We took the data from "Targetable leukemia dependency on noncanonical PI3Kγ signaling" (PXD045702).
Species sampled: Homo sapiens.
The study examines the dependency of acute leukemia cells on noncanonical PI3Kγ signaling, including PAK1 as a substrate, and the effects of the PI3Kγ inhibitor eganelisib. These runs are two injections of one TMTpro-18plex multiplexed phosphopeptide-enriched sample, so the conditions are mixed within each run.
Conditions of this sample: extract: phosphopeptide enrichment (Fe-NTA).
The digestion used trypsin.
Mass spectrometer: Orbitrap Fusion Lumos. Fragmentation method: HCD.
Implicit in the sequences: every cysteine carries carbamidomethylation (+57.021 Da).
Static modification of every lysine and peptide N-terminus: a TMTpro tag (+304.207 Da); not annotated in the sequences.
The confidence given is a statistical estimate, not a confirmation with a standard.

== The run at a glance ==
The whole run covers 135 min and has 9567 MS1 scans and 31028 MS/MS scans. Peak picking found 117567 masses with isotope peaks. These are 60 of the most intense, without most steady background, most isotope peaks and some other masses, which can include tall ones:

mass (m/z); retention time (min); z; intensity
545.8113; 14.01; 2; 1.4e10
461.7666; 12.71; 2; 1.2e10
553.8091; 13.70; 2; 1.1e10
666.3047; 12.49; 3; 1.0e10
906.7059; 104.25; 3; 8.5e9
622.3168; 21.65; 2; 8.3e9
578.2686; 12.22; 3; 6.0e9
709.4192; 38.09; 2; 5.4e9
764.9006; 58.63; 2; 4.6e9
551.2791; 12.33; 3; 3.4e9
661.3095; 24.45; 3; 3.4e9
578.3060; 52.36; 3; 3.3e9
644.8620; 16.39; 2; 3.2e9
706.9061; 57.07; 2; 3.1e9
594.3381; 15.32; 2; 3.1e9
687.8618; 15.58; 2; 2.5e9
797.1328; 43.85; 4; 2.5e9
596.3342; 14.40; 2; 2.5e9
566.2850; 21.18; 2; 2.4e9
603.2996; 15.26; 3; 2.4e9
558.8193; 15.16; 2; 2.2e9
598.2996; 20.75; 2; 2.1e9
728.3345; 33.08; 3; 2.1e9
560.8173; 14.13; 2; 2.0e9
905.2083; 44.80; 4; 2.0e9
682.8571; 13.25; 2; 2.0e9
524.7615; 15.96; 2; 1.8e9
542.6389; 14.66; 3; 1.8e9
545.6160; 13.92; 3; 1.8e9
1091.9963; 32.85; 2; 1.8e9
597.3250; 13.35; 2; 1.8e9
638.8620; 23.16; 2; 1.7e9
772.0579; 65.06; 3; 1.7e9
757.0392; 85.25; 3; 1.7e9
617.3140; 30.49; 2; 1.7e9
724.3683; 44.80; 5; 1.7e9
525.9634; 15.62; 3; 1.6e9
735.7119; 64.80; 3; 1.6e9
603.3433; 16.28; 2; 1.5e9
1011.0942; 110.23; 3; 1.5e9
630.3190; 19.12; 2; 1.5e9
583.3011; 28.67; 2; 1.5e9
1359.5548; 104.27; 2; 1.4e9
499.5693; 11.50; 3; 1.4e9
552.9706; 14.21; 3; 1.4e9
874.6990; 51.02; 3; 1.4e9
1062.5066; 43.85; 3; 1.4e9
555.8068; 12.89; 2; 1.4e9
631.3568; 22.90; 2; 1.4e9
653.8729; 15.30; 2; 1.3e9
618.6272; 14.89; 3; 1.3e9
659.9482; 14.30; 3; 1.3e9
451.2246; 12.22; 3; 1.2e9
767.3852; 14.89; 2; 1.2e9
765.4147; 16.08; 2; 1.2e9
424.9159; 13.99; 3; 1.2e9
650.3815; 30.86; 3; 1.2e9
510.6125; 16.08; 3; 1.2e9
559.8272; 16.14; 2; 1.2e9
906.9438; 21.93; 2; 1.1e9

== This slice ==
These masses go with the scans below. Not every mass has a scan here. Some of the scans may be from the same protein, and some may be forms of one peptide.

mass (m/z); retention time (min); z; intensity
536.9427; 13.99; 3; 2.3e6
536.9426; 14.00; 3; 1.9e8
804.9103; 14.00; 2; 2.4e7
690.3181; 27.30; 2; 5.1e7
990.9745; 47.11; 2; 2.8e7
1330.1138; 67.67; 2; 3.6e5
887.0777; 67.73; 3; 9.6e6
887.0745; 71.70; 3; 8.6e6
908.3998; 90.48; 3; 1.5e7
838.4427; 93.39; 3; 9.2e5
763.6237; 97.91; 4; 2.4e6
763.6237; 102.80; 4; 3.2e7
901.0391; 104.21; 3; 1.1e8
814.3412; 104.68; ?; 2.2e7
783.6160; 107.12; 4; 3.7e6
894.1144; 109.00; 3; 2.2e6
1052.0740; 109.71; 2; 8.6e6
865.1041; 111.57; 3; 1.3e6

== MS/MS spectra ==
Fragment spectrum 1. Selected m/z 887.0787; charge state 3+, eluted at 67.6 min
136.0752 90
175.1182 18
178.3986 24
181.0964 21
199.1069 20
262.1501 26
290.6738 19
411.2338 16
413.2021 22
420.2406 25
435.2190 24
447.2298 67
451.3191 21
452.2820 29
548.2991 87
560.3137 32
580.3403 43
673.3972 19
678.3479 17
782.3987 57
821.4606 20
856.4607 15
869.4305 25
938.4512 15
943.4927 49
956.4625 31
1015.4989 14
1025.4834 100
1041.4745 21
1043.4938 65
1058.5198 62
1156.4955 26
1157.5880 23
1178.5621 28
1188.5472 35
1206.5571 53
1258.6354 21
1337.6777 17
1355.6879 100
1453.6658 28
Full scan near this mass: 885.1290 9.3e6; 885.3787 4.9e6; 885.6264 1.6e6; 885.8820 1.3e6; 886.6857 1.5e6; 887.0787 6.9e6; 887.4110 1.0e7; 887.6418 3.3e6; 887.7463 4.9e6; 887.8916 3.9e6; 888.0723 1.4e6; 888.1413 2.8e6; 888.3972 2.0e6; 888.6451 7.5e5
Ranked matches:
#1 FQSDSSSYPTVDSNS[+79.9663]LLGQSR [secure, 98%]
Protein: Serine/arginine repetitive matrix protein 2 (SRRM2, Q9UQ35)
Fragment matches:
* 136.0752 = imm Y
* 175.1182 = y1
* 181.0964 = internal-PT-H2O
* 199.1069 = internal-PT
* 262.1501 = y2
* 413.2021 = internal-PTVD
* 447.2298 = y4
* 452.2820 = b1
* 560.3137 = y5
* 580.3403 = b2
* 673.3972 = y6
* 678.3479 = y13-H3PO4++
* 782.3987 = b4
* 856.4607 = y8-H3PO4
* 869.4305 = b5
* 938.4512 = b6-H2O
* 943.4927 = y9-H3PO4
* 956.4625 = b6
* 1015.4989 = a7
* 1025.4834 = b7-H2O
* 1041.4745 = y9
* 1043.4938 = b7
* 1058.5198 = y10-H3PO4
* 1156.4955 = y10
* 1157.5880 = y11-H3PO4
* 1178.5621 = a8
* 1188.5472 = b8-H2O
* 1206.5571 = b8
* 1258.6354 = y12-H3PO4
* 1355.6879 = y13-H3PO4
* 1453.6658 = y13

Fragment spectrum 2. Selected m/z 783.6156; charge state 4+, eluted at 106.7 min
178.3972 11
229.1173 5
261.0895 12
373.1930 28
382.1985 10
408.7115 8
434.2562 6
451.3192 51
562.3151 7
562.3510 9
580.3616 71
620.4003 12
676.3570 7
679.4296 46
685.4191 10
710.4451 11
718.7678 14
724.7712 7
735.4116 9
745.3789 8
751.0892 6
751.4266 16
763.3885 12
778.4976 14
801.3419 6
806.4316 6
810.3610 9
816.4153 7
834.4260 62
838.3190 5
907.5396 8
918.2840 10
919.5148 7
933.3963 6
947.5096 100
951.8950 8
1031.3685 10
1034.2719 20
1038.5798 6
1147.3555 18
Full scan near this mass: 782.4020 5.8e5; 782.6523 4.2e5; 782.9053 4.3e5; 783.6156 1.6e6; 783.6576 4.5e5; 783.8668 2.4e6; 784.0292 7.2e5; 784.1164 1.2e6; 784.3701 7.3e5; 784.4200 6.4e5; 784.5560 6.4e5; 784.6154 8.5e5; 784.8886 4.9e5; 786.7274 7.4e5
Ranked matches:
#1 EQNSALPTS[+79.9663]S[+79.9663]QDEELMEVVEK [uncertain, 55%]
#2 EQNSALPT[+79.9663]S[+79.9663]SQDEELMEVVEK [outside chance, 20%]
#3 EQNSALPT[+79.9663]SS[+79.9663]QDEELMEVVEK [outside chance, 20%]
The fragments leave the site open.
Protein: Serine/arginine repetitive matrix protein 2 (SRRM2, Q9UQ35)
Fragment matches (top candidate):
* 229.1173 = internal-EV
* 261.0895 = internal-ME
* 434.2562 = b1
* 451.3192 = y1
* 562.3151 = b2
* 562.3510 = y2-H2O
* 580.3616 = y2
* 676.3570 = b3
* 679.4296 = y3
* 745.3789 = b4-H2O
* 763.3885 = b4
* 778.4976 = y4
* 806.4316 = a5
* 816.4153 = b5-H2O
* 834.4260 = b5
* 907.5396 = y5
* 919.5148 = a6
* 947.5096 = b6
* 1038.5798 = y6

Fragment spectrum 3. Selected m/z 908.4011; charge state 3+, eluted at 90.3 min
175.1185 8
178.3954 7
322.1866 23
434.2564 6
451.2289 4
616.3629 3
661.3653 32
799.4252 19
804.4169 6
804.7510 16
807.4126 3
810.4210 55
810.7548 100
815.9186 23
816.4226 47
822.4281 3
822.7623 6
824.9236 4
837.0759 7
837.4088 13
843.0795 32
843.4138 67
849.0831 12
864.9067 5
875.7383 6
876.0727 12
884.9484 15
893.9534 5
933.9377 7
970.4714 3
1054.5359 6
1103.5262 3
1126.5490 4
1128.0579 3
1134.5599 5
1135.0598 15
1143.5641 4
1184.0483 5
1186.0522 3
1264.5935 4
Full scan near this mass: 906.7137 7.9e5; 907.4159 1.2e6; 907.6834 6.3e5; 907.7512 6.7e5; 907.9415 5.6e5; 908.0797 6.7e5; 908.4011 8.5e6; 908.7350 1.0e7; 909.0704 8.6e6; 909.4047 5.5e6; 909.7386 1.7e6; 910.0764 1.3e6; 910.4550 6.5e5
Ranked matches:
#1 ELS[+79.9663]NS[+79.9663]PLRENSFGS[+79.9663]PLEFR [favoured, 75%]
#2 ELS[+79.9663]NS[+79.9663]PLRENS[+79.9663]FGSPLEFR [outside chance, 15%]
The fragments leave the site open.
Protein: Serine/arginine repetitive matrix protein 2 (SRRM2, Q9UQ35)
Fragment matches (top candidate):
* 175.1185 = y1
* 322.1866 = y2
* 434.2564 = b1
* 451.2289 = y3
* 616.3629 = b3-H3PO4
* 661.3653 = y5
* 815.9186 = y14-H3PO4++
* 864.9067 = y14++
* 875.7383 = prec-H3PO4+++
* 876.0727 = prec-H3PO4+++ isotope
* 1264.5935 = y11-H3PO4

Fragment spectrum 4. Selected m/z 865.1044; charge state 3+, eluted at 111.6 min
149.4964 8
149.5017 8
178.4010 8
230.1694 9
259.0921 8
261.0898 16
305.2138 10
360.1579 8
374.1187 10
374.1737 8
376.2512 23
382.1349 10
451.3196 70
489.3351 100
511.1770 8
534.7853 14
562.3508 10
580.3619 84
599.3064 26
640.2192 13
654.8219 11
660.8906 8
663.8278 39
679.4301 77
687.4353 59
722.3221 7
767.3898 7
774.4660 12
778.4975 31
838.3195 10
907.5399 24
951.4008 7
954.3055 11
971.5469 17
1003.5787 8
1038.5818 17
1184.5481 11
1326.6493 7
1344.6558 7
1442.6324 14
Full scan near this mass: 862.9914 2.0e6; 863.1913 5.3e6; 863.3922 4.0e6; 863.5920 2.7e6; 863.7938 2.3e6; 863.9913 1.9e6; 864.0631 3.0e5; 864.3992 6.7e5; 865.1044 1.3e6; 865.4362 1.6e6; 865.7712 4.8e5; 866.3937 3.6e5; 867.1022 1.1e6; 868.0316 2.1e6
Ranked matches:
#1 ALPTSS[+79.9663]QDEELMEVVEK [secure, 98%]
Protein: Serine/arginine repetitive matrix protein 2 (SRRM2, Q9UQ35)
Fragment matches:
* 259.0921 = internal-EE
* 261.0898 = internal-ME
* 305.2138 = whole tag
* 360.1579 = internal-MEV
* 374.1187 = internal-DEE
* 374.1737 = internal-ELM
* 376.2512 = b1
* 451.3196 = y1
* 489.3351 = b2
* 562.3508 = y2-H2O
* 580.3619 = y2
* 679.4301 = y3
* 687.4353 = b4
* 774.4660 = b5
* 778.4975 = y4
* 907.5399 = y5
* 971.5469 = b7-H3PO4
* 1038.5818 = y6
* 1184.5481 = b8
* 1344.6558 = b10-H3PO4
* 1442.6324 = b10

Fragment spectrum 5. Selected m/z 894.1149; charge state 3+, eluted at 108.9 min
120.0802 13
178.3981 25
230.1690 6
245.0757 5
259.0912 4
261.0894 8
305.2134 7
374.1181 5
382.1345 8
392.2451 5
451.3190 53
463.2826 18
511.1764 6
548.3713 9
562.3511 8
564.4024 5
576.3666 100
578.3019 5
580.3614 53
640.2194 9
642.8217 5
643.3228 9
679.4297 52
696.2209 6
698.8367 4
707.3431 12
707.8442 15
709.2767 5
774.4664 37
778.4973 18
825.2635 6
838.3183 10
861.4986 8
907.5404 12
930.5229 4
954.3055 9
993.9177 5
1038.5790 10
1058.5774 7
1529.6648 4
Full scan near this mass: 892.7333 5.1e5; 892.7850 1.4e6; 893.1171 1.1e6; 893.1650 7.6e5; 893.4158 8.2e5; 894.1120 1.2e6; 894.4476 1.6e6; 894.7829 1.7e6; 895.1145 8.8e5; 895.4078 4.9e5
Compared with scan 4, the neutral mass is about 87.03 Da heavier. Shared peaks include scan 4's y1, y2, y3, y4, y5 and y6. Moved by the same mass: that scan's b1 to 463.2826 (b2 here), b2 to 576.3666 (b3 here), b4 to 774.4664 (b5 here), b5 to 861.4986 (b6 here), b10 to 1529.6648 (b11 here).
Ranked matches:
#1 SALPTSS[+79.9663]QDEELMEVVEK [probable, 95%]
Protein: Serine/arginine repetitive matrix protein 2 (SRRM2, Q9UQ35)
Fragment matches:
* 245.0757 = internal-DE
* 259.0912 = internal-EE
* 261.0894 = internal-ME
* 305.2134 = whole tag
* 374.1181 = internal-DEE
* 392.2451 = b1
* 451.3190 = y1
* 463.2826 = b2
* 548.3713 = a3
* 562.3511 = y2-H2O
* 576.3666 = b3
* 580.3614 = y2
* 679.4297 = y3
* 696.2209 = internal-PTSS[+79.9663]QD
* 774.4664 = b5
* 778.4973 = y4
* 861.4986 = b6
* 907.5404 = y5
* 930.5229 = b7-H3PO4
* 1038.5790 = y6
* 1058.5774 = b8-H3PO4
* 1529.6648 = b11

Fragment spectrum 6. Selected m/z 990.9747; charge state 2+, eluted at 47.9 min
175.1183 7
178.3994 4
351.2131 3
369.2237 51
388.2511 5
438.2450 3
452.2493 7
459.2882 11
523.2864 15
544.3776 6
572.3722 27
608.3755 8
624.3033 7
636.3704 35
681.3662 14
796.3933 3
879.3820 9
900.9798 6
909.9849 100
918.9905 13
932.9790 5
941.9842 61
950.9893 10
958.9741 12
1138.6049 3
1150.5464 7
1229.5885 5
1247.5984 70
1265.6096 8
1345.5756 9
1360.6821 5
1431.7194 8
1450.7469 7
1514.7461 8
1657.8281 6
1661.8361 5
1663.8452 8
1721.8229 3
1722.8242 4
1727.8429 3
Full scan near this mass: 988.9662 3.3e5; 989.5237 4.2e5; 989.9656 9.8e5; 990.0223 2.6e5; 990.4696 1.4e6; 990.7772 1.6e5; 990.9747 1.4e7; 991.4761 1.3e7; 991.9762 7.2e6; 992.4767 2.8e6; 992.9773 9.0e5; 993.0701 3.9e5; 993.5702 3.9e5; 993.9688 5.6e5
Ranked matches:
#1 M[+15.9949]ALPPQEDATAS[+79.9663]PPR [secure, 98%]
Protein: Serine/arginine repetitive matrix protein 2 (SRRM2, Q9UQ35)
Fragment matches:
* 175.1183 = y1
* 351.2131 = y3-H2O
* 369.2237 = y3
* 438.2450 = y4-H3PO4
* 452.2493 = b1
* 459.2882 = b2-CH4SO
* 523.2864 = b2
* 572.3722 = b3-CH4SO
* 608.3755 = a3
* 624.3033 = y12-H3PO4++
* 636.3704 = b3
* 681.3662 = y7-H3PO4
* 796.3933 = y8-H3PO4
* 941.9842 = prec-H3PO4++
* 958.9741 = prec-CH4SO++
* 1138.6049 = b8-CH4SO
* 1150.5464 = y11-H3PO4
* 1247.5984 = y12-H3PO4
* 1345.5756 = y12
* 1360.6821 = y13-H3PO4
* 1431.7194 = y14-H3PO4
* 1514.7461 = b12-H3PO4

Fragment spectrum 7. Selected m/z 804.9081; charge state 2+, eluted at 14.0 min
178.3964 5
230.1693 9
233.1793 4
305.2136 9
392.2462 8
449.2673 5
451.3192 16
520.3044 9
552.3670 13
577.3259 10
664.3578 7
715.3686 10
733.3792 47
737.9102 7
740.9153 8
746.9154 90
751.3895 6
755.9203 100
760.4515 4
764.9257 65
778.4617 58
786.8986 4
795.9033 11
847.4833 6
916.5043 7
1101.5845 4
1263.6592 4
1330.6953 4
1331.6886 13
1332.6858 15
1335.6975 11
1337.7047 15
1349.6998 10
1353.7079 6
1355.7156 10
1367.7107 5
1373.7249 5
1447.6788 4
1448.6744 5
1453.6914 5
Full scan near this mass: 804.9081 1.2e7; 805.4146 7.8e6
Ranked matches:
#1 SGAGSS[+79.9663]PETK [secure, 99%]
Protein: Serine/arginine repetitive matrix protein 2 (SRRM2, Q9UQ35)
Fragment matches:
* 305.2136 = whole tag
* 392.2462 = b1
* 449.2673 = b2
* 451.3192 = y1
* 520.3044 = b3
* 552.3670 = y2
* 577.3259 = b4
* 664.3578 = b5
* 733.3792 = b6-H3PO4
* 755.9203 = prec-H3PO4++
* 760.4515 = y4-H2O
* 778.4617 = y4
* 795.9033 = prec-H2O++
* 847.4833 = y5-H3PO4

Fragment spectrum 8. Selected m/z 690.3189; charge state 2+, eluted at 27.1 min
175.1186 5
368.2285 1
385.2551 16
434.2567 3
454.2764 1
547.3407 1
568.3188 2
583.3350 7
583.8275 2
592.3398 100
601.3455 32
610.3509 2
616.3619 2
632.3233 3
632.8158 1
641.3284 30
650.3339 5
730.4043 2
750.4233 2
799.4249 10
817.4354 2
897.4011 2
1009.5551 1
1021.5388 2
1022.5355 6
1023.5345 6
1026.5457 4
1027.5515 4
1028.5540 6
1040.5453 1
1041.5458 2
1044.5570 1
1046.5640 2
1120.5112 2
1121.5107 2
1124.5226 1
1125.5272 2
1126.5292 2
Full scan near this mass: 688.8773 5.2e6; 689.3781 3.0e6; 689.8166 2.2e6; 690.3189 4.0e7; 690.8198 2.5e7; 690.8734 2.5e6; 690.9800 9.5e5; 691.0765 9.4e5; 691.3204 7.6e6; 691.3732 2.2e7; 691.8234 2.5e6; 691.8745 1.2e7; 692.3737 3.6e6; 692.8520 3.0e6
Ranked matches:
#1 ELS[+79.9663]NS[+79.9663]PLR [secure, 99%]
Protein: Serine/arginine repetitive matrix protein 2 (SRRM2, Q9UQ35)
Fragment matches:
* 175.1186 = y1
* 368.2285 = y3-NH3
* 385.2551 = y3
* 434.2567 = b1
* 454.2764 = y4-H3PO4
* 547.3407 = b2
* 568.3188 = y5-H3PO4
* 616.3619 = b3-H3PO4
* 641.3284 = prec-H3PO4++
* 730.4043 = b4-H3PO4
* 897.4011 = b5-H3PO4

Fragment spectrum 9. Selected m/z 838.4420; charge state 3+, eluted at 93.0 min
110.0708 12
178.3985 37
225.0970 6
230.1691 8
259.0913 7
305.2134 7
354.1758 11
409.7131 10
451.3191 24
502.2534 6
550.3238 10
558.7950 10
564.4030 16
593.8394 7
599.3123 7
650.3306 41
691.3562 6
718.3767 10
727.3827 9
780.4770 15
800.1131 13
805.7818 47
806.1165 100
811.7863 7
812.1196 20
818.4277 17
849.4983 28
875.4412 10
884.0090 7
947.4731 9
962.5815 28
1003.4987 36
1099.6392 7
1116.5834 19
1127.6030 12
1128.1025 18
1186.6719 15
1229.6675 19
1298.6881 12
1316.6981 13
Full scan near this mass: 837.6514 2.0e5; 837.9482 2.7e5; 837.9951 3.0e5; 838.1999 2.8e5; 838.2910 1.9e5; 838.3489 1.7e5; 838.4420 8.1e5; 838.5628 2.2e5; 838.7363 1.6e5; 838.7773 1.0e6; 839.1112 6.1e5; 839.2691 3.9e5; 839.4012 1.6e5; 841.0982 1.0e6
Ranked matches:
#1 SEEPAGQILSHLS[+79.9663]SELK [probable, 95%]
Protein: Serine/arginine repetitive matrix protein 2 (SRRM2, Q9UQ35)
Fragment matches:
* 110.0708 = imm H
* 225.0970 = internal-SH
* 259.0913 = internal-EE
* 305.2134 = whole tag
* 354.1758 = internal-PAGQ
* 451.3191 = y1
* 550.3238 = y7-H3PO4++
* 564.4030 = y2
* 593.8394 = y8-H3PO4++
* 599.3123 = y7++
* 650.3306 = b3
* 718.3767 = b11-H2O++
* 727.3827 = b11++
* 780.4770 = y4
* 805.7818 = prec-H3PO4+++
* 806.1165 = prec-H3PO4+++ isotope
* 818.4277 = b5
* 849.4983 = y5-H3PO4
* 875.4412 = b6
* 947.4731 = y5
* 962.5815 = y6-H3PO4
* 1003.4987 = b7
* 1099.6392 = y7-H3PO4
* 1116.5834 = b8
* 1186.6719 = y8-H3PO4
* 1229.6675 = b9
* 1298.6881 = b10-H2O
* 1316.6981 = b10

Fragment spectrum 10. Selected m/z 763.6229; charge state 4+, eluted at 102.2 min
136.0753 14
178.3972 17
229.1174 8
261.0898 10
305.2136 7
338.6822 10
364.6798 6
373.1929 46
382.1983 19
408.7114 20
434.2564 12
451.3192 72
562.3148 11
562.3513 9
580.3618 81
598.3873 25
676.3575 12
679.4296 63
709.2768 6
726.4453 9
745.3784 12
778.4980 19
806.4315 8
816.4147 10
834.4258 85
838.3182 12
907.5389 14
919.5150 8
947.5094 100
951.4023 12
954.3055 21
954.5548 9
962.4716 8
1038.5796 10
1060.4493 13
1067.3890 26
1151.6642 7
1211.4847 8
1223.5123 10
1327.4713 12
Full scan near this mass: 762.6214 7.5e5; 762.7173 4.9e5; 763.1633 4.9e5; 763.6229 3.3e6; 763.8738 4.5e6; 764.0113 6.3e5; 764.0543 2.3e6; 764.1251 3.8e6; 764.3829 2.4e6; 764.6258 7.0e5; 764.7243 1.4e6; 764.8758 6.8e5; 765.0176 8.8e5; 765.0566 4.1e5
Ranked matches:
#1 EQNSALPTS[+79.9663]SQDEELMEVVEK [uncertain, 40%]
#2 EQNSALPTSS[+79.9663]QDEELMEVVEK [uncertain, 40%]
#3 EQNSALPT[+79.9663]SSQDEELMEVVEK [outside chance, 15%]
The fragments leave the site open.
Protein: Serine/arginine repetitive matrix protein 2 (SRRM2, Q9UQ35)
Fragment matches (top candidate):
* 229.1174 = internal-EV
* 261.0898 = internal-ME
* 305.2136 = whole tag
* 434.2564 = b1
* 451.3192 = y1
* 562.3148 = b2
* 562.3513 = y2-H2O
* 580.3618 = y2
* 676.3575 = b3
* 679.4296 = y3
* 745.3784 = b4-H2O
* 778.4980 = y4
* 806.4315 = a5
* 816.4147 = b5-H2O
* 834.4258 = b5
* 907.5389 = y5
* 919.5150 = a6
* 947.5094 = b6
* 1038.5796 = y6
* 1151.6642 = y7

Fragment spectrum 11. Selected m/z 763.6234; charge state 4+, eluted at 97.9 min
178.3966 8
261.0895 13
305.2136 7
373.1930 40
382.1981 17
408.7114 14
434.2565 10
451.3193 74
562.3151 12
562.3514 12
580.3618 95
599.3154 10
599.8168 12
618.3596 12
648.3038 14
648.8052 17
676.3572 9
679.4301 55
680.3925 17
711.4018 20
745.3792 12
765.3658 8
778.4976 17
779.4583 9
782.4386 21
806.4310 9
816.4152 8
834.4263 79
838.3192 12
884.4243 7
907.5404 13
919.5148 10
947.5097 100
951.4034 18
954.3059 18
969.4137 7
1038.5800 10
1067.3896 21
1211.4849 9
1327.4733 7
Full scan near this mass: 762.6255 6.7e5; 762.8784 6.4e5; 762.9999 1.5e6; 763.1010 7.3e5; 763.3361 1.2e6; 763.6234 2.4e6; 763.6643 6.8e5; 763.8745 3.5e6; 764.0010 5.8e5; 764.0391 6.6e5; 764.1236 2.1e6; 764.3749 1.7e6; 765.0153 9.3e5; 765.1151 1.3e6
Ranked matches:
#1 EQNSALPTS[+79.9663]SQDEELMEVVEK [uncertain, 40%]
#2 EQNSALPTSS[+79.9663]QDEELMEVVEK [uncertain, 40%]
#3 EQNSALPT[+79.9663]SSQDEELMEVVEK [outside chance, 15%]
The fragments leave the site open.
Protein: Serine/arginine repetitive matrix protein 2 (SRRM2, Q9UQ35)
Fragment matches (top candidate):
* 261.0895 = internal-ME
* 305.2136 = whole tag
* 434.2565 = b1
* 451.3193 = y1
* 562.3151 = b2
* 562.3514 = y2-H2O
* 580.3618 = y2
* 676.3572 = b3
* 679.4301 = y3
* 745.3792 = b4-H2O
* 778.4976 = y4
* 806.4310 = a5
* 816.4152 = b5-H2O
* 834.4263 = b5
* 907.5404 = y5
* 919.5148 = a6
* 947.5097 = b6
* 1038.5800 = y6

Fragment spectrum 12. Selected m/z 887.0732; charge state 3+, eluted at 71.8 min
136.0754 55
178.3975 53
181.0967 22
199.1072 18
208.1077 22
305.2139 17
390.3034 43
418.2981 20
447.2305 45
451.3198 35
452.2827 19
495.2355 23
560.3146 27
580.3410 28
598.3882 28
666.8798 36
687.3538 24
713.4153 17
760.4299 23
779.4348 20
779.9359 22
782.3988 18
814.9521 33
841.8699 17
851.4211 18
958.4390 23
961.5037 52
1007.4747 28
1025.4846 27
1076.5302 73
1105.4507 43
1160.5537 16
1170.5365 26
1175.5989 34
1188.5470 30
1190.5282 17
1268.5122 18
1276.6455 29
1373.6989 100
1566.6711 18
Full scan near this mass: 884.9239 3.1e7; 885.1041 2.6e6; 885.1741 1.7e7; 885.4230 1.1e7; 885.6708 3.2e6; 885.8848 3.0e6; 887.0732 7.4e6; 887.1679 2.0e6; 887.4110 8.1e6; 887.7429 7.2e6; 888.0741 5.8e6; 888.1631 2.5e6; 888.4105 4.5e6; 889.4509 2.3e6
The same precursor as scan 1, but 4 min later. A modification may sit on another residue here, which would move the fragments between the two sites. Recurring here: scan 1's b1, b2, b4, y4 and y5.
Ranked matches:
#1 FQSDS[+79.9663]SSYPTVDSNSLLGQSR [favoured, 75%]
#2 FQSDSS[+79.9663]SYPTVDSNSLLGQSR [outside chance, 10%]
The fragments leave the site open.
Protein: Serine/arginine repetitive matrix protein 2 (SRRM2, Q9UQ35)
Fragment matches (top candidate):
* 136.0754 = imm Y
* 181.0967 = internal-PT-H2O
* 199.1072 = internal-PT
* 305.2139 = whole tag
* 447.2305 = y4
* 452.2827 = b1
* 560.3146 = y5
* 580.3410 = b2
* 687.3538 = y13++
* 760.4299 = y7
* 782.3988 = b4
* 851.4211 = b5-H3PO4
* 961.5037 = y9
* 1025.4846 = b7-H3PO4
* 1076.5302 = y10
* 1105.4507 = b7-H2O
* 1175.5989 = y11
* 1188.5470 = b8-H3PO4
* 1268.5122 = b8-H2O
* 1276.6455 = y12
* 1373.6989 = y13
* 1566.6711 = b11-NH3

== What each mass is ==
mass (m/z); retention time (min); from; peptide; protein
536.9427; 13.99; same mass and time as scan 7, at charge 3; SGAGSS[+79.9663]PETK; SRRM2
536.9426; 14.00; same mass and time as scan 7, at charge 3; SGAGSS[+79.9663]PETK; SRRM2
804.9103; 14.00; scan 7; SGAGSS[+79.9663]PETK; SRRM2
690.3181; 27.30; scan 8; ELS[+79.9663]NS[+79.9663]PLR; SRRM2
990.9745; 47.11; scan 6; M[+15.9949]ALPPQEDATAS[+79.9663]PPR; SRRM2
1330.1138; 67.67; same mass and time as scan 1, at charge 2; FQSDSSSYPTVDSNS[+79.9663]LLGQSR; SRRM2
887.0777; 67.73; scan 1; FQSDSSSYPTVDSNS[+79.9663]LLGQSR; SRRM2
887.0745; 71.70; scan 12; FQSDS[+79.9663]SSYPTVDSNSLLGQSR (site uncertain); SRRM2
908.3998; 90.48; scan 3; ELS[+79.9663]NS[+79.9663]PLRENSFGS[+79.9663]PLEFR (site uncertain); SRRM2
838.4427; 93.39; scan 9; SEEPAGQILSHLS[+79.9663]SELK; SRRM2
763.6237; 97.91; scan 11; EQNSALPTS[+79.9663]SQDEELMEVVEK (site uncertain); SRRM2
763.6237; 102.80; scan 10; EQNSALPTS[+79.9663]SQDEELMEVVEK (site uncertain); SRRM2
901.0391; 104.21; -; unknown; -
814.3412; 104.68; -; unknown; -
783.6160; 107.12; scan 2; EQNSALPTS[+79.9663]S[+79.9663]QDEELMEVVEK (site uncertain); SRRM2
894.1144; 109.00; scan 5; SALPTSS[+79.9663]QDEELMEVVEK; SRRM2
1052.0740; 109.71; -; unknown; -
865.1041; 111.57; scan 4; ALPTSS[+79.9663]QDEELMEVVEK; SRRM2

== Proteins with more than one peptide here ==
- Scans 1, 2, 3, 4, 5, 6, 7, 8, 9, 10, 11 and 12: 9 peptides of Serine/arginine repetitive matrix protein 2 (SRRM2, Q9UQ35). These scans cover residues 1138-1158, 1168-1182, 1214-1261 and 1316-1334 of its 2752 residues.